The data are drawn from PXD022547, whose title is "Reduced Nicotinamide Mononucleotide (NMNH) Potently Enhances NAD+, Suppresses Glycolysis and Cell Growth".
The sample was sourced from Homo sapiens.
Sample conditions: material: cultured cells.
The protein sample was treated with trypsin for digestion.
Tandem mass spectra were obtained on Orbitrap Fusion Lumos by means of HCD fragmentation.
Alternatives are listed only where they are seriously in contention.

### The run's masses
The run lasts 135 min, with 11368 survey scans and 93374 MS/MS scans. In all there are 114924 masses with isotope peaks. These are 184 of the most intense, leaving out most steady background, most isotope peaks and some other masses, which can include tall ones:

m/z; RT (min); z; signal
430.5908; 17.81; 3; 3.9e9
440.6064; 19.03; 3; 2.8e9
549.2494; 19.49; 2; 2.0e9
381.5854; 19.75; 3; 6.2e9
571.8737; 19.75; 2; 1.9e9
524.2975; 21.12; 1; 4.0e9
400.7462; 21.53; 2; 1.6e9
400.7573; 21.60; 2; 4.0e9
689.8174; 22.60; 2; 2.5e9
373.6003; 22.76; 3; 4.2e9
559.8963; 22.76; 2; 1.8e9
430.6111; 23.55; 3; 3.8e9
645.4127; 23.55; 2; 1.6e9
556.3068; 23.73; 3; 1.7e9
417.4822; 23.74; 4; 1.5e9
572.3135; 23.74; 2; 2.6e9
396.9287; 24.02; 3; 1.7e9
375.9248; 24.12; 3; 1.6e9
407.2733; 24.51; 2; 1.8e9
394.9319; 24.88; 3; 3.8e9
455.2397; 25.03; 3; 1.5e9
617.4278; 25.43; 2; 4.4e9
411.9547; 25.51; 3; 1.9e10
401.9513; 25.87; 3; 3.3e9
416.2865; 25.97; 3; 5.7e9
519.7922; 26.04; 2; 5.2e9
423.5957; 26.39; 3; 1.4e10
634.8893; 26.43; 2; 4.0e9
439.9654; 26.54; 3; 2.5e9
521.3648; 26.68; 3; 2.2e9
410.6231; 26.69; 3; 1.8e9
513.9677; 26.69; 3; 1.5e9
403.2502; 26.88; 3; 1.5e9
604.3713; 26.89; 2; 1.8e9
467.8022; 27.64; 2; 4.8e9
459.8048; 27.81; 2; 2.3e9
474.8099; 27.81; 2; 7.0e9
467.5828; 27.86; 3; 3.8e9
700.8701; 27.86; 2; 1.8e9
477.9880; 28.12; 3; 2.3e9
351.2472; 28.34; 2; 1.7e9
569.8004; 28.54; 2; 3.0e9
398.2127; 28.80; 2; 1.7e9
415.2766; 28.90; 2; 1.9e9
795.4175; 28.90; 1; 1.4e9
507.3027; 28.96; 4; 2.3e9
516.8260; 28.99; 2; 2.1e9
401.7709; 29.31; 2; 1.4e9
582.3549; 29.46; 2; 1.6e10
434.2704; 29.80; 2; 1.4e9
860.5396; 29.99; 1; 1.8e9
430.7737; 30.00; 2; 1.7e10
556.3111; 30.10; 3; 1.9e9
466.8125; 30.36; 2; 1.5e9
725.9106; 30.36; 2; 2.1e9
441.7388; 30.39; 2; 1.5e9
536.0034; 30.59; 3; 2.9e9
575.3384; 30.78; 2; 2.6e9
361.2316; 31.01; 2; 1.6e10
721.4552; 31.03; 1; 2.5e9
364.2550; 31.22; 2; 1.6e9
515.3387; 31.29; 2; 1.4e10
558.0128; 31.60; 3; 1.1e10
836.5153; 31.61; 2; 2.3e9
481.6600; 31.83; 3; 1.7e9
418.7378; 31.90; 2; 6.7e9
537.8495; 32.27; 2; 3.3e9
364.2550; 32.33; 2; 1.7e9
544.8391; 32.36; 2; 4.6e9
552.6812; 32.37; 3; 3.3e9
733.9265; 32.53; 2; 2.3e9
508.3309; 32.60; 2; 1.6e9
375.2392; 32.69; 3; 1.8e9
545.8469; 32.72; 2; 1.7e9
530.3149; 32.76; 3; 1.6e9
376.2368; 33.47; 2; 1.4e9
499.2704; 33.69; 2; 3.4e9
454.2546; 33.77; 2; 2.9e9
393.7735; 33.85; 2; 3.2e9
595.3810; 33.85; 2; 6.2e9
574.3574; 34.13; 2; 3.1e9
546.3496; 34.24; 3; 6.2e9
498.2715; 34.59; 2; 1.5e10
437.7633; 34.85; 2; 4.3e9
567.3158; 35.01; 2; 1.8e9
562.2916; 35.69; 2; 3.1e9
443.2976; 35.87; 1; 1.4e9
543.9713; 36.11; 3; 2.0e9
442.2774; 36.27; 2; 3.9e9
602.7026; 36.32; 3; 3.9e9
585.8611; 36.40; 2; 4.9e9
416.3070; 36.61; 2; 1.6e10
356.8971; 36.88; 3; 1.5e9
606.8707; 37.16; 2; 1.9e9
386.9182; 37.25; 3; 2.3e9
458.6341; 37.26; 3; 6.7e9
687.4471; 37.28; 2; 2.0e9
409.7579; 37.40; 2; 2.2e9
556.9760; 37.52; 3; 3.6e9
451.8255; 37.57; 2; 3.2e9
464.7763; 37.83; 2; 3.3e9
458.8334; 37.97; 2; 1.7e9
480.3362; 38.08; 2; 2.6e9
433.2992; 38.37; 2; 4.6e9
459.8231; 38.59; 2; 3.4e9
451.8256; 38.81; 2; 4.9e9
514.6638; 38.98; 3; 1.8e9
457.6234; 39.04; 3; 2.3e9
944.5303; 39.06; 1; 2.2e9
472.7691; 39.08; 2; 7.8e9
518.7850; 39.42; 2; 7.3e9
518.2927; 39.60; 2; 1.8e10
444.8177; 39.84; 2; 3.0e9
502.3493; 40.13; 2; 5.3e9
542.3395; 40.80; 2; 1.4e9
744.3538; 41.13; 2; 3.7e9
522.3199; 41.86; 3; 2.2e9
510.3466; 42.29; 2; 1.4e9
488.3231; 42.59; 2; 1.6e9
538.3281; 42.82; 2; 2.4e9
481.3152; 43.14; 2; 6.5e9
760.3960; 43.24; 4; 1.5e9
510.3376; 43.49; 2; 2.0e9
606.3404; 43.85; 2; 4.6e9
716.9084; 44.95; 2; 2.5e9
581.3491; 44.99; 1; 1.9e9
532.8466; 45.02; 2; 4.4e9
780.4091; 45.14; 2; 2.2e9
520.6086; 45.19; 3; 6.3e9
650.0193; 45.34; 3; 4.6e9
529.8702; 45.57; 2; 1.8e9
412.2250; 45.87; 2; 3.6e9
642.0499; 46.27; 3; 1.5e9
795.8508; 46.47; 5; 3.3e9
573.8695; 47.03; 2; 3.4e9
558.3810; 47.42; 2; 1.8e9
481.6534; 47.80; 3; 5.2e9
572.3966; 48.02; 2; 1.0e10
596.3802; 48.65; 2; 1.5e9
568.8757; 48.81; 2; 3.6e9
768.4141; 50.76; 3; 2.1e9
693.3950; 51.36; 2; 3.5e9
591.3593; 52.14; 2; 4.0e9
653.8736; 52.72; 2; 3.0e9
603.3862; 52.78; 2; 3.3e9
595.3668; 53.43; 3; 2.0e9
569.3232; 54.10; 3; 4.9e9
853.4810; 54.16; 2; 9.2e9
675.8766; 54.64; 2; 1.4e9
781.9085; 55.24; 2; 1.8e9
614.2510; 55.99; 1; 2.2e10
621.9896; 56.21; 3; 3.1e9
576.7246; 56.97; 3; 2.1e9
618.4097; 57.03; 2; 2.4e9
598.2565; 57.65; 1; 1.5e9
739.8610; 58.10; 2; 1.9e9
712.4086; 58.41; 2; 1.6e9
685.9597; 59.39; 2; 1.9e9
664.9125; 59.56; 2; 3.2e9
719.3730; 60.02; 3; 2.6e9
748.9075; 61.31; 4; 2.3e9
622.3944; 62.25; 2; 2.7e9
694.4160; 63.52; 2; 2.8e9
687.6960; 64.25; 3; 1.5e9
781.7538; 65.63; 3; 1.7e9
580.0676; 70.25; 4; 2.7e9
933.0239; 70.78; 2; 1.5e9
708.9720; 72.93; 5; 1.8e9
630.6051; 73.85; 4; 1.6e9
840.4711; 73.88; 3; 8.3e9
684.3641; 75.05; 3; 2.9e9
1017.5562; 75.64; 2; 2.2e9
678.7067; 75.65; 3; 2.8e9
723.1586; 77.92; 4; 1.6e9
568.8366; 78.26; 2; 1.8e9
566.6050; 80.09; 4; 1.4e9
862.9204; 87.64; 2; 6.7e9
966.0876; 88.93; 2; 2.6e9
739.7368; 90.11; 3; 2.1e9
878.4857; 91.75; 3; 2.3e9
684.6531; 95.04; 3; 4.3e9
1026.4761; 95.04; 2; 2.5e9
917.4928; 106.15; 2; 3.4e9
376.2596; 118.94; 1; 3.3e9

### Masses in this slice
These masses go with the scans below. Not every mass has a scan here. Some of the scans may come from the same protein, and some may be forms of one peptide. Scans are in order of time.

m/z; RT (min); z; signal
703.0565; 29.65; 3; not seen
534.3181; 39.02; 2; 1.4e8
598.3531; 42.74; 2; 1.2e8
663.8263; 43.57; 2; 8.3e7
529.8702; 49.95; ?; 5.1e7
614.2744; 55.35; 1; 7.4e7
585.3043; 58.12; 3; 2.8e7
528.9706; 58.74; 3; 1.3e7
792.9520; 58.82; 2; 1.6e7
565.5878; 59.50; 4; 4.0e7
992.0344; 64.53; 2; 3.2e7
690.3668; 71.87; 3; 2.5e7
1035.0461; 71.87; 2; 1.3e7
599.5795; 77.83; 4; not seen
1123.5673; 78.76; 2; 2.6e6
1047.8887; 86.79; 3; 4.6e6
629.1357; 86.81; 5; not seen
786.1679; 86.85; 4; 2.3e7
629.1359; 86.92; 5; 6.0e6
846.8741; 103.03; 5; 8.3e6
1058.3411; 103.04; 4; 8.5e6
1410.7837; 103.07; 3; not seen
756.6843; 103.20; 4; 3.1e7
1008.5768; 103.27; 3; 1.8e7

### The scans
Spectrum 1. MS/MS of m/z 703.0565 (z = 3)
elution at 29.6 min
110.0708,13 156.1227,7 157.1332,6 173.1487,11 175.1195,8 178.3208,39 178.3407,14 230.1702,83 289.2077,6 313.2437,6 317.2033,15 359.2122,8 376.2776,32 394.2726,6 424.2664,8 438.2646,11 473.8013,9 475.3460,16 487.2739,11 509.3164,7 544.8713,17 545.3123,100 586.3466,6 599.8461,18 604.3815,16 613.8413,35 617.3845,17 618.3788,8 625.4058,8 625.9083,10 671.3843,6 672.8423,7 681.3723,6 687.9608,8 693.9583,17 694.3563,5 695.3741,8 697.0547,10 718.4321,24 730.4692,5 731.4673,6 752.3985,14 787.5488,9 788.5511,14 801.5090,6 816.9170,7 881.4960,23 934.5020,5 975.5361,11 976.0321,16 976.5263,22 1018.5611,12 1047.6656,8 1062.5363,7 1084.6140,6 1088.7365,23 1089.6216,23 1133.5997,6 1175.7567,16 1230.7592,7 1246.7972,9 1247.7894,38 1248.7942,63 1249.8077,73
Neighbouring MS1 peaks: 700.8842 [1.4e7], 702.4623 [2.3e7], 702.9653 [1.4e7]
Sequence: [TMT6plex]-K[TMT6plex]QC[Carbamidomethyl]VDHYNEVK[TMT6plex]
P(correct): 99%
Alternative assignments: -
Annotated peaks:
- 376.2776: y1+
- 475.3460: y2+
- 718.4321: y4+
- 881.4960: y5+
- 1018.5611: y6+
- 438.2646: b3++
- 1089.6216: b5+
- 545.3123: b5++
- 613.8413: b6++
- 695.3741: b7++
- 752.3985: b8++
- 816.9170: b9++
- 697.0547: precursor-H2O+++
- 110.0708: imm(H)
- 230.1702: cleaved tag

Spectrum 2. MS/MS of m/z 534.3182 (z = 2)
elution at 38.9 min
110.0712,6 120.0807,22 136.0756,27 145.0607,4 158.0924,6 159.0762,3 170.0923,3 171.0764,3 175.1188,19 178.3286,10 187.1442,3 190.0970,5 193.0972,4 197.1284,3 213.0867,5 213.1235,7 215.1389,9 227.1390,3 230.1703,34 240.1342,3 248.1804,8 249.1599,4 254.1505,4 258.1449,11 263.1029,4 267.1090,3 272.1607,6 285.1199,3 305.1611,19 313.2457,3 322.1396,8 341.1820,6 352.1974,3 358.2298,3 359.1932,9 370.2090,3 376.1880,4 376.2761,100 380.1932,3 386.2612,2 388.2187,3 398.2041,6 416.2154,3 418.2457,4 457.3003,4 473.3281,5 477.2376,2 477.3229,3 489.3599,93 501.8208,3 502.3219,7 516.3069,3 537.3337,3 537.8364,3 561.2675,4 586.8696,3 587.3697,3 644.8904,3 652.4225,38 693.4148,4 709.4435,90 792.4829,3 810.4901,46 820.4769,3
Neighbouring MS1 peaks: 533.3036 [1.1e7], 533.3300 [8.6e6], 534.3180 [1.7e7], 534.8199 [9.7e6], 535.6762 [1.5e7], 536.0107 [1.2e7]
Sequence: SGLTGYIK[TMT6plex]
P(correct): 99%
Alternative assignments: -
Annotated peaks:
- 376.2761: y1+
- 489.3599: y2+
- 652.4225: y3+
- 709.4435: y4+
- 810.4901: y5+
- 145.0607: b2+
- 258.1449: b3+
- 359.1932: b4+
- 416.2154: b5+
- 792.4829: y5-H2O+
- 240.1342: b3-H2O+
- 341.1820: b4-H2O+
- 398.2041: b5-H2O+
- 561.2675: b6-H2O+
- 388.2187: a5+
- 159.0762: int. TG
- 187.1442: int. LT-CO
- 197.1284: int. LT-H2O
- 215.1389: int. LT
- 254.1505: int. GLT-H2O
- 272.1607: int. GLT
- 322.1396: int. TGY
- 136.0756: imm(Y)
- 230.1703: cleaved tag

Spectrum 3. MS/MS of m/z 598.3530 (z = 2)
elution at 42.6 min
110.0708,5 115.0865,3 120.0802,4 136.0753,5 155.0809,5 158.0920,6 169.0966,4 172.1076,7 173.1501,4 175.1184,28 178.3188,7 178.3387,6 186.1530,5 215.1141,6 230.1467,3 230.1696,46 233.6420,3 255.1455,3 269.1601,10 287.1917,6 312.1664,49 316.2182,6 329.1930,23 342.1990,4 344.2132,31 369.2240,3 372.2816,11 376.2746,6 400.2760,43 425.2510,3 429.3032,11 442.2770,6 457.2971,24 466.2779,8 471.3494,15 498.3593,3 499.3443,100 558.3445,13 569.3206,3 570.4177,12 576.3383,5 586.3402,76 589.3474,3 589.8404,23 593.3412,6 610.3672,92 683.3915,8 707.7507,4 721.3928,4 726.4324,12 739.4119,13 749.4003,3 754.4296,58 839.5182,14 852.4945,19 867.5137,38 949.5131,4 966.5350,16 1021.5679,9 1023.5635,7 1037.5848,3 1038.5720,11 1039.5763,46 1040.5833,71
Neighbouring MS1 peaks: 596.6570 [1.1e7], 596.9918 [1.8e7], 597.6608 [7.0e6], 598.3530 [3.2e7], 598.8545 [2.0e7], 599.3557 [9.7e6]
Sequence: [TMT6plex]-NLEPALPGR
P(correct): 99%
Alternative assignments: -
Annotated peaks:
- 175.1184: y1+
- 329.1930: y3+
- 442.2770: y4+
- 610.3672: y6+
- 739.4119: y7+
- 852.4945: y8+
- 344.2132: b1+
- 457.2971: b2+
- 586.3402: b3+
- 683.3915: b4+
- 754.4296: b5+
- 867.5137: b6+
- 158.0920: y1-NH3+
- 215.1141: y2-NH3+
- 312.1664: y3-NH3+
- 425.2510: y4-NH3+
- 593.3412: y6-NH3+
- 721.3928: y7-H2O+
- 316.2182: a1+
- 429.3032: a2+
- 558.3445: a3+
- 726.4324: a5+
- 839.5182: a6+
- 589.3474: precursor-H2O++
- 589.8404: precursor-NH3++
- 155.0809: int. PG
- 169.0966: int. PA
- 230.1696: cleaved tag

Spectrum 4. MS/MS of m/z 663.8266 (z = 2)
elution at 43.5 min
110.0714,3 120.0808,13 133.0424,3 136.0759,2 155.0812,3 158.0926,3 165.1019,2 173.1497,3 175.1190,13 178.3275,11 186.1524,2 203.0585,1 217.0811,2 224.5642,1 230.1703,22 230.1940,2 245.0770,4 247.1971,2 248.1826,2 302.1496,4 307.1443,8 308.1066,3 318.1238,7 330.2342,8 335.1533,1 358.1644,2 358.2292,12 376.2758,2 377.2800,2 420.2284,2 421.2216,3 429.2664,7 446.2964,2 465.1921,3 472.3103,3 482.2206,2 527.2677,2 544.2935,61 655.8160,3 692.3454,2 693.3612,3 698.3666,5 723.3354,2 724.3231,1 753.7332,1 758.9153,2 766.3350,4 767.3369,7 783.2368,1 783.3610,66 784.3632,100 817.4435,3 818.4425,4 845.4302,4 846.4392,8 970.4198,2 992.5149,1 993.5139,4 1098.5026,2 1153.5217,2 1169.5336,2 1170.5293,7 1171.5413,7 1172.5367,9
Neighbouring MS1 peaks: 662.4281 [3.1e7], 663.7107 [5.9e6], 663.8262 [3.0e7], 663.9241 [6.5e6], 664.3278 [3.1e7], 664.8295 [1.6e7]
Sequence: [TMT6plex]-QADPGFFC[Carbamidomethyl]R
P(correct): 99%
Alternative assignments: -
Annotated peaks:
- 175.1190: y1+
- 335.1533: y2+
- 482.2206: y3+
- 783.3610: y6+
- 358.2292: b1+
- 429.2664: b2+
- 544.2935: b3+
- 698.3666: b5+
- 845.4302: b6+
- 992.5149: b7+
- 158.0926: y1-NH3+
- 318.1238: y2-NH3+
- 465.1921: y3-NH3+
- 766.3350: y6-NH3+
- 527.2677: b3-NH3+
- 330.2342: a1+
- 817.4435: a6+
- 155.0812: int. PG
- 302.1496: int. PGF
- 308.1066: int. FC[Carbamidomethyl]
- 120.0808: imm(F)
- 133.0424: imm(C(cam))
- 230.1703: cleaved tag

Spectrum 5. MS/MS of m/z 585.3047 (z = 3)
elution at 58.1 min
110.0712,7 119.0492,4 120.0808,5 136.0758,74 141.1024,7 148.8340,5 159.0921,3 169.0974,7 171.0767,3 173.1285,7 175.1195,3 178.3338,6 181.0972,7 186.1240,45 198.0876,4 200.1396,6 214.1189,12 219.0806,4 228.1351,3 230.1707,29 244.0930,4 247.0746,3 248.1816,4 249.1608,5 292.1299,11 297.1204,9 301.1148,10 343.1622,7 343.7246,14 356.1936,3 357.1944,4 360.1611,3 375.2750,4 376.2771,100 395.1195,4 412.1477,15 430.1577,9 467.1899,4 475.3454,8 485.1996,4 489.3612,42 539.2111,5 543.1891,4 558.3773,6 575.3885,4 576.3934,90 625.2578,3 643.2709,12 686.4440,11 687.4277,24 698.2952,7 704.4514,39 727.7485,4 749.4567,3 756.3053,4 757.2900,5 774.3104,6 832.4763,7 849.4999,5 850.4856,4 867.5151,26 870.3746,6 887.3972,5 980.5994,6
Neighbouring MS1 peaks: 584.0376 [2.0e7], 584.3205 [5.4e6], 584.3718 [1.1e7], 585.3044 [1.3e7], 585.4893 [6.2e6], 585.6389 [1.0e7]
Sequence: NVEGQDMLYQSLK[TMT6plex]
P(correct): 99%
Alternative assignments: -
Annotated peaks:
- 376.2771: y1+
- 489.3612: y2+
- 576.3934: y3+
- 704.4514: y4+
- 867.5151: y5+
- 980.5994: y6+
- 214.1189: b2+
- 343.1622: b3+
- 643.2709: b6+
- 774.3104: b7+
- 887.3972: b8+
- 558.3773: y3-H2O+
- 686.4440: y4-H2O+
- 687.4277: y4-NH3+
- 343.7246: y4-H2O++
- 849.4999: y5-H2O+
- 850.4856: y5-NH3+
- 625.2578: b6-H2O+
- 756.3053: b7-H2O+
- 757.2900: b7-NH3+
- 870.3746: b8-NH3+
- 186.1240: a2+
- 219.0806: int. DM-CO
- 244.0930: int. QD
- 247.0746: int. DM
- 292.1299: int. YQ
- 301.1148: int. GQD
- 360.1611: int. DML
- 430.1577: int. EGQD
- 136.0758: imm(Y)
- 230.1707: cleaved tag

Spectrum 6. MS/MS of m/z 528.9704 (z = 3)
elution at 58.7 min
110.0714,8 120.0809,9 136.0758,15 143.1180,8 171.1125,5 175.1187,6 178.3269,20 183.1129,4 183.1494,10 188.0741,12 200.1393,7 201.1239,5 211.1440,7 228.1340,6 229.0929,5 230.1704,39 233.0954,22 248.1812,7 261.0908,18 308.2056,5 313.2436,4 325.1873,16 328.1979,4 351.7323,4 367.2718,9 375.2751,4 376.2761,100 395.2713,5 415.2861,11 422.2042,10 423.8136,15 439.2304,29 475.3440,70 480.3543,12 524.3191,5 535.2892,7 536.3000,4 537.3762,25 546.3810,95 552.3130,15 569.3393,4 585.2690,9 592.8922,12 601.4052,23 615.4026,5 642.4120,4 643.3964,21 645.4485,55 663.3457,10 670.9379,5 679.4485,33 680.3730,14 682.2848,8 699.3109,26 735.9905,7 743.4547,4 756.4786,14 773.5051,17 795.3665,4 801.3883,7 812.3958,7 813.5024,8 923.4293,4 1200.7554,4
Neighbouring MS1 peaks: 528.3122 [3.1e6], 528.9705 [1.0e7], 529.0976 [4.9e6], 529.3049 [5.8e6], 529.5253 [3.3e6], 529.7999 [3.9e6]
Sequence: MEPLNNLQVAVK[TMT6plex]
P(correct): 99%
Alternative assignments: -
Annotated peaks:
- 376.2761: y1+
- 475.3440: y2+
- 546.3810: y3+
- 645.4485: y4+
- 773.5051: y5+
- 261.0908: b2+
- 585.2690: b5+
- 699.3109: b6+
- 812.3958: b7+
- 756.4786: y5-NH3+
- 682.2848: b6-NH3+
- 795.3665: b7-NH3+
- 923.4293: b8-NH3+
- 233.0954: a2+
- 143.1180: int. VA-CO
- 171.1125: int. VA
- 183.1494: int. PL-CO
- 200.1393: int. LN-CO
- 211.1440: int. PL
- 228.1340: int. LN
- 229.0929: int. NN
- 325.1873: int. PLN
- 439.2304: int. PLNN
- 552.3130: int. PLNNL
- 680.3730: int. PLNNLQ
- 230.1704: cleaved tag

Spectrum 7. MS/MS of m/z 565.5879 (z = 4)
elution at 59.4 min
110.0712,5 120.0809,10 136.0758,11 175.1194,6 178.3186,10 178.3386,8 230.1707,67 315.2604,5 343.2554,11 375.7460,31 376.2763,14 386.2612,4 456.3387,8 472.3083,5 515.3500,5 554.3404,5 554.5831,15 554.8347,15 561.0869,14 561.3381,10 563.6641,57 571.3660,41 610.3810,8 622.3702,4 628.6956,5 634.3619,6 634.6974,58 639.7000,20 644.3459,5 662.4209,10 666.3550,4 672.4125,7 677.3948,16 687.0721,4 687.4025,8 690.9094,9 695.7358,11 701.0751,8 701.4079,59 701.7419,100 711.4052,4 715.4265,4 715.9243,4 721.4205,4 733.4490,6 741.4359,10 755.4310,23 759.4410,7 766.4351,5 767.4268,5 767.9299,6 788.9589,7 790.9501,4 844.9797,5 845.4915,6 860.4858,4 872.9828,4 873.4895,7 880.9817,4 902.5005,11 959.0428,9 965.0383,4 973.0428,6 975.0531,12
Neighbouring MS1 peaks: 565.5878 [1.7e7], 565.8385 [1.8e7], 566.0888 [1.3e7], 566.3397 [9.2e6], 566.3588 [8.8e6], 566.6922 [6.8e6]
Sequence: [TMT6plex]-LLDTSTYK[TMT6plex]EAFRK[TMT6plex]
P(correct): 99%
Alternative assignments: -
Annotated peaks:
- 376.2763: y1+
- 375.7460: y4++
- 844.9797: y10++
- 563.6641: y10+++
- 902.5005: y11++
- 959.0428: y12++
- 639.7000: y12+++
- 343.2554: b1+
- 456.3387: b2+
- 571.3660: b3+
- 672.4125: b4+
- 759.4410: b5+
- 860.4858: b6+
- 690.9094: b8++
- 755.4310: b9++
- 790.9501: b10++
- 628.6956: b12+++
- 515.3500: y2-NH3+
- 662.4209: y3-NH3+
- 733.4490: y4-NH3+
- 610.3810: y6-NH3++
- 741.4359: b5-H2O+
- 315.2604: a1+
- 561.0869: precursor-H2O++++
- 561.3381: precursor-NH3++++
- 120.0809: imm(F)
- 136.0758: imm(Y)
- 230.1707: cleaved tag

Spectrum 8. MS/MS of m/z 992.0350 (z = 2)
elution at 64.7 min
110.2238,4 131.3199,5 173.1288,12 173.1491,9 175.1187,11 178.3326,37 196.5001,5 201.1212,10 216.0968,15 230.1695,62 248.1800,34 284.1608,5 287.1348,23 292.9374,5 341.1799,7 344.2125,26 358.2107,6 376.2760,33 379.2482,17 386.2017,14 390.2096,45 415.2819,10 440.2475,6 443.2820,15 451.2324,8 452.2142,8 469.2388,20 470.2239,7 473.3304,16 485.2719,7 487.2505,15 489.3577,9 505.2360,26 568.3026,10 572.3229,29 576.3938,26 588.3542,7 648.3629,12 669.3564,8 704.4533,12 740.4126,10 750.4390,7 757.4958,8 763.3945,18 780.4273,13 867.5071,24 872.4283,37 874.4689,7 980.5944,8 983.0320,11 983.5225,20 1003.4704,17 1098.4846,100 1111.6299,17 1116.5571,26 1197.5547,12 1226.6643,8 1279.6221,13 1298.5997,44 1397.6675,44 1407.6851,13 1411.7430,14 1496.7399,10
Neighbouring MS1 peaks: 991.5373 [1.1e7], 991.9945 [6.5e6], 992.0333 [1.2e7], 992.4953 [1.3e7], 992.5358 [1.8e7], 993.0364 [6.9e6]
Relative to scan 5, this peptide measures about 229.16 Da heavier. Shared peaks include scan 5's y1+, y2+, y3+, y4+, y5+ and y6+. Shifted by that mass: that scan's b2+ to 443.2820, b3+ to 572.3229, b6+ to 872.4283, b7+ to 1003.4704, b8+ to 1116.5571.
Sequence: [TMT6plex]-NVEGQDMLYQSLK[TMT6plex]
P(correct): 99%
Alternative assignments: -
Annotated peaks:
- 376.2760: y1+
- 489.3577: y2+
- 576.3938: y3+
- 704.4533: y4+
- 867.5071: y5+
- 980.5944: y6+
- 1111.6299: y7+
- 1226.6643: y8+
- 1411.7430: y10+
- 344.2125: b1+
- 443.2820: b2+
- 572.3229: b3+
- 872.4283: b6+
- 1003.4704: b7+
- 1116.5571: b8+
- 1279.6221: b9+
- 1407.6851: b10+
- 669.3564: y9-NH3++
- 415.2819: a2+
- 983.0320: precursor-H2O++
- 983.5225: precursor-NH3++
- 230.1695: cleaved tag

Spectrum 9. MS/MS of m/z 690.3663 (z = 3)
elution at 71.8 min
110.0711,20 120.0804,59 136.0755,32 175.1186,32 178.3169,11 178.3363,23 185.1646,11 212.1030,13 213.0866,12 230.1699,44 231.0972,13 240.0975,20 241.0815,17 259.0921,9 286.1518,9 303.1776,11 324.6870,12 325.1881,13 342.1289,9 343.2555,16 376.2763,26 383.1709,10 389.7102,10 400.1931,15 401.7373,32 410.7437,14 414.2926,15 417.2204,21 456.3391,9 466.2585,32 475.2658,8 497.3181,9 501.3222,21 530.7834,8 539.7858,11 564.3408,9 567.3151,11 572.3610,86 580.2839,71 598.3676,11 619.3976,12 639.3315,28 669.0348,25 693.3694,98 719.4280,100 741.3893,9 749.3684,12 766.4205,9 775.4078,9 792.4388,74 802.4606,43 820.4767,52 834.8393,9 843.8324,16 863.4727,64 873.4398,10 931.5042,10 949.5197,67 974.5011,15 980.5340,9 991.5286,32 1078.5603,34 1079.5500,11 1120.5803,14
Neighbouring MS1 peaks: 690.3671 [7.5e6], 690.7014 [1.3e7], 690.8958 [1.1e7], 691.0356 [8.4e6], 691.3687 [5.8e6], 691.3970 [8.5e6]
Sequence: [TMT6plex]-LASAFTEEQAVLYNQR
P(correct): 99%
Alternative assignments: -
Annotated peaks:
- 175.1186: y1+
- 303.1776: y2+
- 417.2204: y3+
- 580.2839: y4+
- 693.3694: y5+
- 792.4388: y6+
- 863.4727: y7+
- 991.5286: y8+
- 1120.5803: y9+
- 749.3684: y12++
- 343.2555: b1+
- 414.2926: b2+
- 501.3222: b3+
- 572.3610: b4+
- 719.4280: b5+
- 820.4767: b6+
- 949.5197: b7+
- 1078.5603: b8+
- 286.1518: y2-NH3+
- 400.1931: y3-NH3+
- 775.4078: y6-NH3+
- 974.5011: y8-NH3+
- 802.4606: b6-H2O+
- 931.5042: b7-H2O+
- 213.0866: int. TE-H2O
- 231.0972: int. TE
- 241.0815: int. EE-H2O
- 259.0921: int. EE
- 120.0804: imm(F)
- 136.0755: imm(Y)
- 230.1699: cleaved tag

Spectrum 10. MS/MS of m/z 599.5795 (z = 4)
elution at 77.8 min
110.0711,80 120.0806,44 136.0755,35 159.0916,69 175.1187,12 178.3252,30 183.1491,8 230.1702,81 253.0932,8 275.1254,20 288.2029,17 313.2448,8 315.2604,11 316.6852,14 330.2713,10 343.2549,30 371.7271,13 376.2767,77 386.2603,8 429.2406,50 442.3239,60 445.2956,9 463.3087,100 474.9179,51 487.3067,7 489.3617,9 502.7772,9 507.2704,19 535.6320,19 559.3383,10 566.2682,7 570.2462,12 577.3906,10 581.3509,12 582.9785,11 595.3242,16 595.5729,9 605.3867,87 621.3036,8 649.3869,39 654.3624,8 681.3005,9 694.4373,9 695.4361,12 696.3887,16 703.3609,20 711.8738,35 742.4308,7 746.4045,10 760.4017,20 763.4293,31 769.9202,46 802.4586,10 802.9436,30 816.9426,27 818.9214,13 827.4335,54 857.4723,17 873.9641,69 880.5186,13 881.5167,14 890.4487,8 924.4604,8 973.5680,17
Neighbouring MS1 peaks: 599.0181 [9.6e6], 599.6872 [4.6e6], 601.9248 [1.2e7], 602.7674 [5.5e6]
Sequence: [TMT6plex]-LVYHDFFRDPLNWSK[TMT6plex]
P(correct): 99%
Alternative assignments: -
Annotated peaks:
- 376.2767: y1+
- 463.3087: y2+
- 649.3869: y3+
- 763.4293: y4+
- 973.5680: y6+
- 696.3887: y9++
- 769.9202: y10++
- 827.4335: y11++
- 343.2549: b1+
- 442.3239: b2+
- 605.3867: b3+
- 371.7271: b4++
- 857.4723: b5+
- 429.2406: b5++
- 502.7772: b6++
- 654.3624: b8++
- 711.8738: b9++
- 474.9179: b9+++
- 760.4017: b10++
- 507.2704: b10+++
- 816.9426: b11++
- 873.9641: b12++
- 582.9785: b12+++
- 445.2956: y2-H2O+
- 316.6852: y3-NH3++
- 746.4045: y4-NH3+
- 818.9214: y11-NH3++
- 703.3609: b9-NH3++
- 315.2604: a1+
- 577.3906: a3+
- 595.3242: precursor-NH3++++
- 253.0932: int. HD
- 110.0711: imm(H)
- 120.0806: imm(F)
- 136.0755: imm(Y)
- 159.0916: imm(W)
- 230.1702: cleaved tag
- 595.5729: precursor-NH3++++ isotope

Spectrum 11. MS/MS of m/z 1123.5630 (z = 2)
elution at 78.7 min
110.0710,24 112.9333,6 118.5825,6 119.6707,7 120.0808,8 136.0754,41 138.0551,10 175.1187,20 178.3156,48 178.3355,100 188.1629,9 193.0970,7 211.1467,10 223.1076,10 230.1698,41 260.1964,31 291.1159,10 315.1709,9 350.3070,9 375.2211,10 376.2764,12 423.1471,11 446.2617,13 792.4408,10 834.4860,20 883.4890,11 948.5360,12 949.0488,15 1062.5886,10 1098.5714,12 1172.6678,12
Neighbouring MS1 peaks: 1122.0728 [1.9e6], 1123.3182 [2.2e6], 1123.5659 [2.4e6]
Sequence: not identified

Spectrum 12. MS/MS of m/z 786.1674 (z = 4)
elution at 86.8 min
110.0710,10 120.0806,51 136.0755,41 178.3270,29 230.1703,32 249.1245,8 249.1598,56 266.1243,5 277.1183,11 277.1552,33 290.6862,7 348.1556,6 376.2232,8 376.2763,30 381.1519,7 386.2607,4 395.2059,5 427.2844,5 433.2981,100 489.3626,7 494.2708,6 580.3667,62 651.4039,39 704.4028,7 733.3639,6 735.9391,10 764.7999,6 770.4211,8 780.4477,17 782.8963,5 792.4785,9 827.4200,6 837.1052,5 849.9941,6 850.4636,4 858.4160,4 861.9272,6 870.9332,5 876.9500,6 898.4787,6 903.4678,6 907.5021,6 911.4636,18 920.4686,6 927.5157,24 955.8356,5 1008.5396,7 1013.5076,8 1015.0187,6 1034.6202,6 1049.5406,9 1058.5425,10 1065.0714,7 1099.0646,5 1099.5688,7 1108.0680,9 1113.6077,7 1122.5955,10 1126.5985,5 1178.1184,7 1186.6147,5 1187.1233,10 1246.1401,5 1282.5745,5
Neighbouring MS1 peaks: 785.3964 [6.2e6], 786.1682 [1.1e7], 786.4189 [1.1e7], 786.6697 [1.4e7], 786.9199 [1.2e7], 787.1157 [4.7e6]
Sequence: IYVASVHQDLSDDDIK[TMT6plex]SVFEAFGK[TMT6plex]
P(correct): 99%
Alternative assignments: -
Annotated peaks:
- 376.2763: y1+
- 433.2981: y2+
- 580.3667: y3+
- 290.6862: y3++
- 651.4039: y4+
- 780.4477: y5+
- 927.5157: y6+
- 1113.6077: y8+
- 735.9391: y9++
- 792.4785: y10++
- 849.9941: y11++
- 907.5021: y12++
- 1008.5396: y14++
- 1065.0714: y15++
- 1122.5955: y16++
- 1186.6147: y17++
- 837.1052: y18+++
- 955.8356: y22+++
- 277.1552: b2+
- 376.2232: b3+
- 770.4211: b7+
- 898.4787: b8+
- 1013.5076: b9+
- 1126.5985: b10+
- 1015.0187: b16++
- 1058.5425: b17++
- 1108.0680: b18++
- 1246.1401: b20++
- 1178.1184: y17-NH3++
- 1049.5406: b17-H2O++
- 1099.0646: b18-H2O++
- 1099.5688: b18-NH3++
- 249.1598: a2+
- 249.1245: int. FE-CO
- 266.1243: int. HQ
- 277.1183: int. FE
- 348.1556: int. FEA
- 381.1519: int. HQD
- 395.2059: int. ASVH
- 110.0710: imm(H)
- 120.0806: imm(F)
- 136.0755: imm(Y)
- 230.1703: cleaved tag
- 1187.1233: y17++ isotope

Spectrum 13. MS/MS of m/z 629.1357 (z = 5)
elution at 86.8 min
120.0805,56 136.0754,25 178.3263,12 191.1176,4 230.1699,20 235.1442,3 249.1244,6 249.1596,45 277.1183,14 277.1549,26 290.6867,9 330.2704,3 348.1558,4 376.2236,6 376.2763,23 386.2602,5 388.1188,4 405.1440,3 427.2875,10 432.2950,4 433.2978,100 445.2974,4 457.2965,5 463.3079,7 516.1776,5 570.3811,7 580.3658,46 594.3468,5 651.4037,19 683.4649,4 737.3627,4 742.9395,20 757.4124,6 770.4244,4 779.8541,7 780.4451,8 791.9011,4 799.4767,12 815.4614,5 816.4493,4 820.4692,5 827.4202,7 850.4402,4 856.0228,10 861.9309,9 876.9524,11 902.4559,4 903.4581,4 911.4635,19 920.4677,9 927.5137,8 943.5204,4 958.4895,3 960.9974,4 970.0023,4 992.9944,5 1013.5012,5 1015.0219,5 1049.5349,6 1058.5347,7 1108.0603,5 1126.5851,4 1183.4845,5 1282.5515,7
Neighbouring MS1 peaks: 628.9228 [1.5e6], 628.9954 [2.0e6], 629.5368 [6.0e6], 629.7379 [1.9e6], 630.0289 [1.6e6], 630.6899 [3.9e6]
Same neutral mass as scan 12, in a different charge state and at about the same time. Shared peaks include scan 12's b17++, y1+, y2+, y3+, y3++, y4+, y5+ and y6+.
Sequence: IYVASVHQDLSDDDIK[TMT6plex]SVFEAFGK[TMT6plex]
P(correct): 99%
Alternative assignments: -
Annotated peaks:
- 376.2763: y1+
- 433.2978: y2+
- 580.3658: y3+
- 290.6867: y3++
- 651.4037: y4+
- 780.4451: y5+
- 927.5137: y6+
- 277.1549: b2+
- 376.2236: b3+
- 770.4244: b7+
- 1013.5012: b9+
- 1126.5851: b10+
- 779.8541: b14++
- 1015.0219: b16++
- 1058.5347: b17++
- 1049.5349: b17-H2O++
- 249.1596: a2+
- 249.1244: int. FE-CO
- 277.1183: int. FE
- 348.1558: int. FEA
- 427.2875: int. K[TMT6plex]S-H2O
- 445.2974: int. K[TMT6plex]S
- 120.0805: imm(F)
- 136.0754: imm(Y)
- 230.1699: cleaved tag

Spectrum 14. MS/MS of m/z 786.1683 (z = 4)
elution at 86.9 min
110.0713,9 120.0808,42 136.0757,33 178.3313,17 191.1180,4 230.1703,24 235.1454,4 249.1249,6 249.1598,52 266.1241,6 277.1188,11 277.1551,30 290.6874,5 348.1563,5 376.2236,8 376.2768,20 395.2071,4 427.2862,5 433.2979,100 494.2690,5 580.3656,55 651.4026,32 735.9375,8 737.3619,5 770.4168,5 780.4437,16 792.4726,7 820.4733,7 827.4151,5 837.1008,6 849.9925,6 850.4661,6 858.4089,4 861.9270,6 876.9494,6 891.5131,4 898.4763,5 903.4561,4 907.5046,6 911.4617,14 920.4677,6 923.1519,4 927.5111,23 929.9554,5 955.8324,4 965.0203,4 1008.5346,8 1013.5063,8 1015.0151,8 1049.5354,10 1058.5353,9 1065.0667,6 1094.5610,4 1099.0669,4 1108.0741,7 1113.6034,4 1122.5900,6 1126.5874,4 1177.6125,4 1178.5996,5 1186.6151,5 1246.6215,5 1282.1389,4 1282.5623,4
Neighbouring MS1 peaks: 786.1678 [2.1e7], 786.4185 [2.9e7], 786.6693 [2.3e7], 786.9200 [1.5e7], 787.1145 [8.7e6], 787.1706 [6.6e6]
Same neutral mass as scan 13, at another charge and at about the same time. Shared peaks include scan 13's b17++, y1+, y2+, y3+, y3++, y4+, y5+ and y6+.
Sequence: IYVASVHQDLSDDDIK[TMT6plex]SVFEAFGK[TMT6plex]
P(correct): 99%
Alternative assignments: -
Annotated peaks:
- 376.2768: y1+
- 433.2979: y2+
- 580.3656: y3+
- 290.6874: y3++
- 651.4026: y4+
- 780.4437: y5+
- 927.5111: y6+
- 1113.6034: y8+
- 735.9375: y9++
- 792.4726: y10++
- 849.9925: y11++
- 907.5046: y12++
- 965.0203: y13++
- 1008.5346: y14++
- 1065.0667: y15++
- 1122.5900: y16++
- 1186.6151: y17++
- 837.1008: y18+++
- 955.8324: y22+++
- 277.1551: b2+
- 376.2236: b3+
- 770.4168: b7+
- 898.4763: b8+
- 1013.5063: b9+
- 1126.5874: b10+
- 1015.0151: b16++
- 1058.5353: b17++
- 1108.0741: b18++
- 1177.6125: y17-H2O++
- 1246.6215: y18-NH3++
- 1049.5354: b17-H2O++
- 1099.0669: b18-H2O++
- 249.1598: a2+
- 249.1249: int. FE-CO
- 266.1241: int. HQ
- 277.1188: int. FE
- 348.1563: int. FEA
- 110.0713: imm(H)
- 120.0808: imm(F)
- 136.0757: imm(Y)
- 230.1703: cleaved tag

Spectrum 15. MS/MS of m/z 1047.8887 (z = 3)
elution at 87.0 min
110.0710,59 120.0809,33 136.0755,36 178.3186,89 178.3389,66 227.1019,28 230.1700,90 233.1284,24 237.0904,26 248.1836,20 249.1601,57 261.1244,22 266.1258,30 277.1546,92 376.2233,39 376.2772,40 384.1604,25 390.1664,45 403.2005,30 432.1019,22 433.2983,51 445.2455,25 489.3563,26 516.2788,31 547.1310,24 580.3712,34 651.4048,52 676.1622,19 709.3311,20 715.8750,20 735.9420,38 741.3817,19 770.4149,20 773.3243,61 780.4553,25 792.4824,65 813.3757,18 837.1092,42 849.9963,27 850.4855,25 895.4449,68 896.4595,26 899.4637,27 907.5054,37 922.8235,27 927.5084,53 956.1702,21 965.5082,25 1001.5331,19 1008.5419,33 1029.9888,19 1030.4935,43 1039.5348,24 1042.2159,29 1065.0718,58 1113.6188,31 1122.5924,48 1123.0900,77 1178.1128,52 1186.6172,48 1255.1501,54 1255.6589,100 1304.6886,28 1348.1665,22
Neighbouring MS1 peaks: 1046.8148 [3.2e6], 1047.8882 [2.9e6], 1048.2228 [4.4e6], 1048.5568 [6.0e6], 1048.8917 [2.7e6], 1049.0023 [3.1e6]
Same neutral mass as scan 14, in a different charge state and at about the same time. Recurring here: that scan's y9++, y10++, y11++, y12++, y14++, y15++, y16++ and y17++.
Sequence: IYVASVHQDLSDDDIK[TMT6plex]SVFEAFGK[TMT6plex]
P(correct): 99%
Alternative assignments: -
Annotated peaks:
- 376.2772: y1+
- 433.2983: y2+
- 580.3712: y3+
- 651.4048: y4+
- 780.4553: y5+
- 927.5084: y6+
- 1113.6188: y8+
- 735.9420: y9++
- 792.4824: y10++
- 849.9963: y11++
- 907.5054: y12++
- 1008.5419: y14++
- 1065.0718: y15++
- 1122.5924: y16++
- 1186.6172: y17++
- 1255.1501: y18++
- 1304.6886: y19++
- 922.8235: y21+++
- 277.1546: b2+
- 376.2233: b3+
- 770.4149: b7+
- 1178.1128: y17-NH3++
- 516.2788: b5-H2O+
- 249.1601: a2+
- 1042.2159: precursor-NH3+++
- 266.1258: int. HQ
- 110.0710: imm(H)
- 120.0809: imm(F)
- 136.0755: imm(Y)
- 230.1700: cleaved tag
- 1123.0900: y16++ isotope
- 1255.6589: y18++ isotope

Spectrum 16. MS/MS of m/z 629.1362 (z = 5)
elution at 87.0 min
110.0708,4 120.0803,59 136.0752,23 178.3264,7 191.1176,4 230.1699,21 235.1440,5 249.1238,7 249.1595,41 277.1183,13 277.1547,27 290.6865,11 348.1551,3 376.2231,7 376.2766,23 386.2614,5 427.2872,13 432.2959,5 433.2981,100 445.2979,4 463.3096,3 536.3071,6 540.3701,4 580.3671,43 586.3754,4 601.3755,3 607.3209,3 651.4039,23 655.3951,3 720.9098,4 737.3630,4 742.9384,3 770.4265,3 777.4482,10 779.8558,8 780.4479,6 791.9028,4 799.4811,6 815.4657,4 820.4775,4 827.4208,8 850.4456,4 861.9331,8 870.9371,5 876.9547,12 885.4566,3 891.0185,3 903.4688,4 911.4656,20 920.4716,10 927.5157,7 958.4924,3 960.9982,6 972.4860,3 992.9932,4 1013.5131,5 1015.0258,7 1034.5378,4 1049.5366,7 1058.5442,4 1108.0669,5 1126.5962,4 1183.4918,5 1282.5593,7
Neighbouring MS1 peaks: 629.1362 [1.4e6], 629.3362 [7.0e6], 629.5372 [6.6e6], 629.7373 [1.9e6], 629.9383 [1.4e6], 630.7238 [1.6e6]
Same neutral mass as scan 15, at another charge and at about the same time. The peaks in common include that scan's b3+, b7+, y1+, y2+, y3+, y4+, y5+ and y6+.
Sequence: IYVASVHQDLSDDDIK[TMT6plex]SVFEAFGK[TMT6plex]
P(correct): 99%
Alternative assignments: -
Annotated peaks:
- 376.2766: y1+
- 433.2981: y2+
- 580.3671: y3+
- 290.6865: y3++
- 651.4039: y4+
- 780.4479: y5+
- 927.5157: y6+
- 277.1547: b2+
- 376.2231: b3+
- 770.4265: b7+
- 1013.5131: b9+
- 1126.5962: b10+
- 607.3209: b11++
- 779.8558: b14++
- 1015.0258: b16++
- 1058.5442: b17++
- 1108.0669: b18++
- 1049.5366: b17-H2O++
- 249.1595: a2+
- 249.1238: int. FE-CO
- 277.1183: int. FE
- 348.1551: int. FEA
- 427.2872: int. K[TMT6plex]S-H2O
- 445.2979: int. K[TMT6plex]S
- 586.3754: int. DIK[TMT6plex]
- 110.0708: imm(H)
- 120.0803: imm(F)
- 136.0752: imm(Y)
- 230.1699: cleaved tag

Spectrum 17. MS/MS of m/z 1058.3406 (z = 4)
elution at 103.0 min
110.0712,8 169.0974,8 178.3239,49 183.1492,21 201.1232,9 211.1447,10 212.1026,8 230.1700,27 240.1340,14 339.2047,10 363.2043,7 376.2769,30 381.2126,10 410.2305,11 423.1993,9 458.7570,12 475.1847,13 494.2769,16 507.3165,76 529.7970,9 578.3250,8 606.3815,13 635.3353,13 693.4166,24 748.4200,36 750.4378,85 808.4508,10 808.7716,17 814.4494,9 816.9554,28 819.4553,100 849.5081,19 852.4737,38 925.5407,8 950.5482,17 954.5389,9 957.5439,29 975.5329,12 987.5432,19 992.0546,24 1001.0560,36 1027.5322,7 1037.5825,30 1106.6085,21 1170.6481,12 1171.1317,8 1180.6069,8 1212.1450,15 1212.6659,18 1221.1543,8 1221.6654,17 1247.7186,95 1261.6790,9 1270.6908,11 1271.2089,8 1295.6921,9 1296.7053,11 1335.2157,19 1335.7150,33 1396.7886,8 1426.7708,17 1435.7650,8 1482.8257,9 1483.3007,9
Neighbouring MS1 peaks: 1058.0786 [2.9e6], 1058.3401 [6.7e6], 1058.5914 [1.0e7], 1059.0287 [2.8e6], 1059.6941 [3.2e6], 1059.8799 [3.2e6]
Sequence: [TMT6plex]-NSFGLAPAAPLQVHAPLSPNQTVEISLPLSTVGSVMK[TMT6plex] at M+1
P(correct): 99%
Alternative assignments: -
Annotated peaks:
- 376.2769: y1+
- 507.3165: y2+
- 606.3815: y3+
- 693.4166: y4+
- 750.4378: y5+
- 849.5081: y6+
- 950.5482: y7+
- 1037.5825: y8+
- 1247.7186: y10+
- 635.3353: b4+
- 748.4200: b5+
- 819.4553: b6+
- 987.5432: b8+
- 1396.7886: b12+
- 816.9554: b14++
- 852.4737: b15++
- 957.5439: b17++
- 1001.0560: b18++
- 1106.6085: b20++
- 1170.6481: b21++
- 1221.1543: b22++
- 1270.6908: b23++
- 1335.2157: b24++
- 808.4508: b14-NH3++
- 992.0546: b18-H2O++
- 1212.1450: b22-H2O++
- 1261.6790: b23-H2O++
- 1426.7708: b26-NH3++
- 1482.8257: b27-H2O++
- 1483.3007: b27-NH3++
- 169.0974: int. AP
- 183.1492: int. PL-CO
- 201.1232: int. LS
- 211.1447: int. PL
- 212.1026: int. PN
- 240.1340: int. APA
- 339.2047: int. PLQ
- 110.0712: imm(H)
- 230.1700: cleaved tag
- 1221.6654: b22++ isotope
- 1335.7150: b24++ isotope

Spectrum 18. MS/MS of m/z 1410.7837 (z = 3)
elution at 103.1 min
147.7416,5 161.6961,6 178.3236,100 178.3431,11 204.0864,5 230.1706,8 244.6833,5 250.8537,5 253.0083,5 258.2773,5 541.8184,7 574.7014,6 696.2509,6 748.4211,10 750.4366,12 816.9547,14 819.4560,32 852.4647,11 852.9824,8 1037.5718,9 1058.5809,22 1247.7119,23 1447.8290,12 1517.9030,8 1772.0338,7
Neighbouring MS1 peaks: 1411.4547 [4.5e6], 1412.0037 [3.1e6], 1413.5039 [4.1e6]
Sequence: [TMT6plex]-NSFGLAPAAPLQVHAPLSPNQTVEISLPLSTVGSVMK[TMT6plex] at M+1
P(correct): 85%
Alternative assignments: -
Annotated peaks:
- 750.4366: y5+
- 1037.5718: y8+
- 1247.7119: y10+
- 1447.8290: y12+
- 748.4211: b5+
- 819.4560: b6+
- 1058.5809: b9+
- 816.9547: b14++
- 852.4647: b15++
- 1772.0338: y15-NH3+
- 230.1706: cleaved tag

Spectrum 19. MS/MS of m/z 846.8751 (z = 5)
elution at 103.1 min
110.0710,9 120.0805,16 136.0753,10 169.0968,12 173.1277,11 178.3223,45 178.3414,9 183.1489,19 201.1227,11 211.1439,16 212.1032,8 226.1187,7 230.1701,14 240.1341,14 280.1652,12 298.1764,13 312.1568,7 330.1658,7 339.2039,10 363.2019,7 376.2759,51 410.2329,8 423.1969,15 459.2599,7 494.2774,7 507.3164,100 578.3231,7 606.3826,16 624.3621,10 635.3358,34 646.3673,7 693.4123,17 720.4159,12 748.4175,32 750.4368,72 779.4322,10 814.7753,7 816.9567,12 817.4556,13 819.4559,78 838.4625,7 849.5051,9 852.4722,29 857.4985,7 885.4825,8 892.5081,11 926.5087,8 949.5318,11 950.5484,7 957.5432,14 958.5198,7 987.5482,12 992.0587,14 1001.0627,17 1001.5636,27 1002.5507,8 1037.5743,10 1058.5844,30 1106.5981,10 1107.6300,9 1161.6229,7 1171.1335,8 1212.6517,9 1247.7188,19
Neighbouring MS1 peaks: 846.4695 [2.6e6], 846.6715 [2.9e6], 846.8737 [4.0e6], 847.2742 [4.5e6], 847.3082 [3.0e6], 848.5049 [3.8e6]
Sequence: [TMT6plex]-NSFGLAPAAPLQVHAPLSPNQTVEISLPLSTVGSVMK[TMT6plex] at M+1
P(correct): 98%
Alternative assignments: -
Annotated peaks:
- 376.2759: y1+
- 507.3164: y2+
- 606.3826: y3+
- 693.4123: y4+
- 750.4368: y5+
- 849.5051: y6+
- 950.5484: y7+
- 1037.5743: y8+
- 1247.7188: y10+
- 624.3621: y10++
- 635.3358: b4+
- 748.4175: b5+
- 819.4559: b6+
- 987.5482: b8+
- 1058.5844: b9+
- 816.9567: b14++
- 852.4722: b15++
- 957.5432: b17++
- 1001.0627: b18++
- 1106.5981: b20++
- 992.0587: b18-H2O++
- 1161.6229: b21-H2O++
- 1212.6517: b22-NH3++
- 169.0968: int. AP
- 173.1277: int. LS-CO
- 183.1489: int. PL-CO
- 201.1227: int. LS
- 211.1439: int. PL
- 212.1032: int. PN
- 240.1341: int. APA
- 280.1652: int. PLS-H2O
- 298.1764: int. PLS
- 312.1568: int. TVE-H2O
- 330.1658: int. TVE
- 339.2039: int. PLQ
- 646.3673: int. PLQVHA
- 110.0710: imm(H)
- 120.0805: imm(F)
- 230.1701: cleaved tag
- 817.4556: b14++ isotope
- 1001.5636: b18++ isotope

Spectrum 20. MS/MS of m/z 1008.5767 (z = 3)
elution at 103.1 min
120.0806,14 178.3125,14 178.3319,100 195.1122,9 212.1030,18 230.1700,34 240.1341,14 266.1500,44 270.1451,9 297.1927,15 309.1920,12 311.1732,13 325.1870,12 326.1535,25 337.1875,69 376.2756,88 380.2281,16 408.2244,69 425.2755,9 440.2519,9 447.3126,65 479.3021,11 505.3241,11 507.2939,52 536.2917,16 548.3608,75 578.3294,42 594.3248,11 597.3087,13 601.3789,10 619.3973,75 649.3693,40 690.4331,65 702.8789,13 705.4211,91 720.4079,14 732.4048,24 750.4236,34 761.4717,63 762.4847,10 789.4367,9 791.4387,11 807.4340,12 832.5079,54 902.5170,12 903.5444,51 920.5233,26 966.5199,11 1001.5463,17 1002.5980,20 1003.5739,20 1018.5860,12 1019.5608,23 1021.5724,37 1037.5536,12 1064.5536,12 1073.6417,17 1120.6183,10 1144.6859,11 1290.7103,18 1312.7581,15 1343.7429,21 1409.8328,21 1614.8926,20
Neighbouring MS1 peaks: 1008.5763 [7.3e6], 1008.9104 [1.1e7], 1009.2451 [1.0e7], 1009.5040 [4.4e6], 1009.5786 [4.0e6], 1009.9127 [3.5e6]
Sequence: AVTPPMPLLTPATPGGLPPAAAVAAAAATAK[TMT6plex]
P(correct): 99%
Alternative assignments: -
Annotated peaks:
- 376.2756: y1+
- 447.3126: y2+
- 548.3608: y3+
- 619.3973: y4+
- 690.4331: y5+
- 761.4717: y6+
- 832.5079: y7+
- 903.5444: y8+
- 1073.6417: y10+
- 1144.6859: y11+
- 1409.8328: y14+
- 705.4211: y14++
- 597.3087: b6+
- 807.4340: b8+
- 920.5233: b9+
- 1021.5724: b10+
- 1290.7103: b13+
- 1614.8926: b17+
- 789.4367: b8-H2O+
- 902.5170: b9-H2O+
- 195.1122: int. PP
- 212.1030: int. PGG
- 240.1341: int. PAA
- 266.1500: int. PPA
- 270.1451: int. TPA
- 311.1732: int. PAAA
- 325.1870: int. PGGL
- 326.1535: int. PPM
- 337.1875: int. PPAA
- 408.2244: int. PPAAA
- 425.2755: int. PLLT
- 507.2939: int. PPAAAV
- 536.2917: int. PPMPL
- 649.3693: int. PPMPLL
- 230.1700: cleaved tag

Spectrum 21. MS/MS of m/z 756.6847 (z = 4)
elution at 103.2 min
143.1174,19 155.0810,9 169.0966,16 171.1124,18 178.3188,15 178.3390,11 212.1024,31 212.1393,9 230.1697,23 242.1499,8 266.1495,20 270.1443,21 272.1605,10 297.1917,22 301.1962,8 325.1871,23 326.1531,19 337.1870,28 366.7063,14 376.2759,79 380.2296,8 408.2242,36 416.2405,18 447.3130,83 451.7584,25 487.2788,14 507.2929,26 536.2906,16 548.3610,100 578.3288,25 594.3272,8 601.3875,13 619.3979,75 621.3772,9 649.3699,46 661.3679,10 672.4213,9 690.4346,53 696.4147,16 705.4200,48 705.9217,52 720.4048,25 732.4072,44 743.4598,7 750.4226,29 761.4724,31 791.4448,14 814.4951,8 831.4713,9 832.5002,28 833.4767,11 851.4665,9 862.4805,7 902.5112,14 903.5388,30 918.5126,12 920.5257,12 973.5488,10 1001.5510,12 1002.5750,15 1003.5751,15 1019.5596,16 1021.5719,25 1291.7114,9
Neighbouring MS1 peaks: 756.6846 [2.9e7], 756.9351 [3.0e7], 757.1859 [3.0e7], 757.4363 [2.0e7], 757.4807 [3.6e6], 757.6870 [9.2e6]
The same neutral mass as scan 20, in a different charge state and at about the same time. The peaks in common include that scan's y1+, y2+, y3+, y4+, y5+, y6+, y8+ and y14++.
Sequence: AVTPPMPLLTPATPGGLPPAAAVAAAAATAK[TMT6plex]
P(correct): 90%
Alternative assignments: -
Annotated peaks:
- 376.2759: y1+
- 447.3130: y2+
- 548.3610: y3+
- 619.3979: y4+
- 690.4346: y5+
- 761.4724: y6+
- 903.5388: y8+
- 705.4200: y14++
- 171.1124: b2+
- 272.1605: b3+
- 920.5257: b9+
- 1021.5719: b10+
- 601.3875: y4-H2O+
- 301.1962: y4-H2O++
- 672.4213: y5-H2O+
- 743.4598: y6-H2O+
- 814.4951: y7-H2O+
- 696.4147: y14-H2O++
- 902.5112: b9-H2O+
- 143.1174: a2+
- 155.0810: int. PG
- 169.0966: int. PA
- 212.1024: int. PGG
- 242.1499: int. AAV
- 266.1495: int. PPA
- 270.1443: int. TPA
- 325.1871: int. PGGL
- 326.1531: int. PPM
- 337.1870: int. PPAA
- 408.2242: int. PPAAA
- 507.2929: int. PPAAAV
- 536.2906: int. PPMPL
- 649.3699: int. PPMPLL
- 230.1697: cleaved tag
- 705.9217: y14++ isotope

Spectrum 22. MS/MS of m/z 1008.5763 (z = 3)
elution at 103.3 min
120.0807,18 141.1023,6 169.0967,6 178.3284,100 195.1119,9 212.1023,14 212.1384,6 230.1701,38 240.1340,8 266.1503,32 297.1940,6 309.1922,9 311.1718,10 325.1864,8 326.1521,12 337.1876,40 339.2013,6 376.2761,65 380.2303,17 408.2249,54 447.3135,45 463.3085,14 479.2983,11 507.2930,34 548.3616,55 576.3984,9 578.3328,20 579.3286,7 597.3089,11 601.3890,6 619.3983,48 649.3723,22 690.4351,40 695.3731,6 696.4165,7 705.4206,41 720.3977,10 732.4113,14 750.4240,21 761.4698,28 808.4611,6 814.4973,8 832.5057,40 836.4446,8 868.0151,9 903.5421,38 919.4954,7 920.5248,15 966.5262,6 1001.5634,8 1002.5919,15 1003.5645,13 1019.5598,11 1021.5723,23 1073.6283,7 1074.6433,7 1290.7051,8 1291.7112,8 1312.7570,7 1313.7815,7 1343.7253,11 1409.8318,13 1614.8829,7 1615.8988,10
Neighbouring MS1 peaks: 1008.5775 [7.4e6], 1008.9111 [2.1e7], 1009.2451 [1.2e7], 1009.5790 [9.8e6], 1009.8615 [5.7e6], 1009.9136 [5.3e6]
Same precursor as scan 20 and at about the same time. The peaks in common include that scan's y3+, y4+, y5+, y6+, y7+, y8+, y14+ and y14++.
Sequence: AVTPPMPLLTPATPGGLPPAAAVAAAAATAK[TMT6plex]
P(correct): 90%
Alternative assignments: -
Annotated peaks:
- 376.2761: y1+
- 447.3135: y2+
- 548.3616: y3+
- 619.3983: y4+
- 690.4351: y5+
- 761.4698: y6+
- 832.5057: y7+
- 903.5421: y8+
- 1312.7570: y13+
- 1409.8318: y14+
- 705.4206: y14++
- 597.3089: b6+
- 920.5248: b9+
- 1021.5723: b10+
- 1290.7051: b13+
- 1614.8829: b17+
- 601.3890: y4-H2O+
- 814.4973: y7-H2O+
- 696.4165: y14-H2O++
- 1003.5645: b10-H2O+
- 141.1023: int. PA-CO
- 169.0967: int. PA
- 195.1119: int. PP
- 212.1023: int. PGG
- 240.1340: int. PAA
- 266.1503: int. PPA
- 311.1718: int. PAAA
- 325.1864: int. PGGL
- 326.1521: int. PPM
- 337.1876: int. PPAA
- 408.2249: int. PPAAA
- 507.2930: int. PPAAAV
- 649.3723: int. PPMPLL
- 230.1701: cleaved tag
- 1291.7112: b13+ isotope
- 1615.8988: b17+ isotope

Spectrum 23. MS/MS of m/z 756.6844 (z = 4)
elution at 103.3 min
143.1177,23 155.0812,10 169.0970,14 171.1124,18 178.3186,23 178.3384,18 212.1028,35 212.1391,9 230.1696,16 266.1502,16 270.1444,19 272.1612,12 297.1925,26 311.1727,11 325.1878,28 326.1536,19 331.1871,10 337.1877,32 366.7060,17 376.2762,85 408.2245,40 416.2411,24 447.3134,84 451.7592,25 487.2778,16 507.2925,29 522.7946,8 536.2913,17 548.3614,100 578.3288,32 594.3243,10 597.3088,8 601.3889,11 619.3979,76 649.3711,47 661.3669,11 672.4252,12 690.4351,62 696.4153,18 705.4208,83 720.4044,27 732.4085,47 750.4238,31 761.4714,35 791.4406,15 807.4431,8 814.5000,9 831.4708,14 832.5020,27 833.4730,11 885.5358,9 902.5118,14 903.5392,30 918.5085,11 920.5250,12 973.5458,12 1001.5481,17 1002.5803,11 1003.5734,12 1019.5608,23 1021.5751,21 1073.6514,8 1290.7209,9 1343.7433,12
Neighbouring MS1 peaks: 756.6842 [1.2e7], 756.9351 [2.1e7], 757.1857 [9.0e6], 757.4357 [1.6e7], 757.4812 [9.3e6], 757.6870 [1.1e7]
Same neutral mass as scan 20, at another charge and at about the same time. The peaks in common include scan 20's y3+, y4+, y5+, y6+, y7+, y8+, y10+ and y14++.
Sequence: AVTPPMPLLTPATPGGLPPAAAVAAAAATAK[TMT6plex]
P(correct): 99%
Alternative assignments: -
Annotated peaks:
- 376.2762: y1+
- 447.3134: y2+
- 548.3614: y3+
- 619.3979: y4+
- 690.4351: y5+
- 761.4714: y6+
- 832.5020: y7+
- 903.5392: y8+
- 1073.6514: y10+
- 705.4208: y14++
- 171.1124: b2+
- 272.1612: b3+
- 597.3088: b6+
- 807.4431: b8+
- 920.5250: b9+
- 1021.5751: b10+
- 1290.7209: b13+
- 601.3889: y4-H2O+
- 672.4252: y5-H2O+
- 814.5000: y7-H2O+
- 885.5358: y8-H2O+
- 696.4153: y14-H2O++
- 902.5118: b9-H2O+
- 1003.5734: b10-H2O+
- 143.1177: a2+
- 155.0812: int. PG
- 169.0970: int. PA
- 212.1028: int. PGG
- 266.1502: int. PPA
- 270.1444: int. TPA
- 311.1727: int. PAAA
- 325.1878: int. PGGL
- 326.1536: int. PPM
- 337.1877: int. PPAA
- 408.2245: int. PPAAA
- 507.2925: int. PPAAAV
- 536.2913: int. PPMPL
- 649.3711: int. PPMPLL
- 230.1696: cleaved tag

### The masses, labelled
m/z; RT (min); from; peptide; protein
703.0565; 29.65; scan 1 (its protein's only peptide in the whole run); [TMT6plex]-K[TMT6plex]QC[Carbamidomethyl]VDHYNEVK[TMT6plex]; NDUFA10 (rests on one peptide)
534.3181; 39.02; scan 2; SGLTGYIK[TMT6plex]; SRP68
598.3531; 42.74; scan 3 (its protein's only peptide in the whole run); [TMT6plex]-NLEPALPGR; MORF4L2 (rests on one peptide)
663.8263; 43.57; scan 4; [TMT6plex]-QADPGFFC[Carbamidomethyl]R; PMVK
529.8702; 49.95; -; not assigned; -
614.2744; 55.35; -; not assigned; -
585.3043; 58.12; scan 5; NVEGQDMLYQSLK[TMT6plex]; AP1B1 (or a close relative)
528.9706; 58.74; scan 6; MEPLNNLQVAVK[TMT6plex]; AP1B1 (or a close relative)
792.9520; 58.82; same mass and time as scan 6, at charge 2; MEPLNNLQVAVK[TMT6plex]; AP1B1 (or a close relative)
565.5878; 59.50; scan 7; [TMT6plex]-LLDTSTYK[TMT6plex]EAFRK[TMT6plex]; PMVK
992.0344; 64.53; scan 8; [TMT6plex]-NVEGQDMLYQSLK[TMT6plex]; AP1B1 (or a close relative)
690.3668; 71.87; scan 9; [TMT6plex]-LASAFTEEQAVLYNQR; SRP68
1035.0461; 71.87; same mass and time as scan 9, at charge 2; [TMT6plex]-LASAFTEEQAVLYNQR; SRP68
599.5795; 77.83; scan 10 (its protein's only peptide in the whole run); [TMT6plex]-LVYHDFFRDPLNWSK[TMT6plex]; ELP5 (rests on one peptide)
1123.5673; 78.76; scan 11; not assigned; -
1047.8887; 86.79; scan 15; IYVASVHQDLSDDDIK[TMT6plex]SVFEAFGK[TMT6plex]; PUF60
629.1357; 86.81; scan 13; IYVASVHQDLSDDDIK[TMT6plex]SVFEAFGK[TMT6plex]; PUF60
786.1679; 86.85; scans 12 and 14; IYVASVHQDLSDDDIK[TMT6plex]SVFEAFGK[TMT6plex]; PUF60
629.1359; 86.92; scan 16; IYVASVHQDLSDDDIK[TMT6plex]SVFEAFGK[TMT6plex]; PUF60
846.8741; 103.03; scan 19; [TMT6plex]-NSFGLAPAAPLQVHAPLSPNQTVEISLPLSTVGSVMK[TMT6plex] at M+1; AP1B1
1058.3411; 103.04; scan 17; [TMT6plex]-NSFGLAPAAPLQVHAPLSPNQTVEISLPLSTVGSVMK[TMT6plex] at M+1; AP1B1
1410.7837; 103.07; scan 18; [TMT6plex]-NSFGLAPAAPLQVHAPLSPNQTVEISLPLSTVGSVMK[TMT6plex] at M+1; AP1B1
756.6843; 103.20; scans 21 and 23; AVTPPMPLLTPATPGGLPPAAAVAAAAATAK[TMT6plex]; PUF60
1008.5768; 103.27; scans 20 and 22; AVTPPMPLLTPATPGGLPPAAAVAAAAATAK[TMT6plex]; PUF60

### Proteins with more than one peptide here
- Scans 2 and 9: 2 peptides of Signal recognition particle subunit SRP68 (SRP68, Q9UHB9). These scans cover residues 221-236 and 613-620 of its 627 residues.
- Scans 4 and 7: 2 peptides of Phosphomevalonate kinase (PMVK, Q15126). These scans cover residues 62-74 and 85-93 of its 192 residues.
- Scans 5, 6, 8, 17, 18 and 19: 3 peptides of AP-1 complex subunit beta-1 (AP1B1, Q10567). These scans cover residues 769-817 and 889-901 of its 949 residues. 2 of the peptides could also come from a close relative.
- Scans 12, 13, 14, 15, 16, 20, 21, 22 and 23: 2 peptides of Poly(U)-binding-splicing factor PUF60 (PUF60, Q9UHX1). These scans cover residues 228-251 and 302-332 of its 559 residues.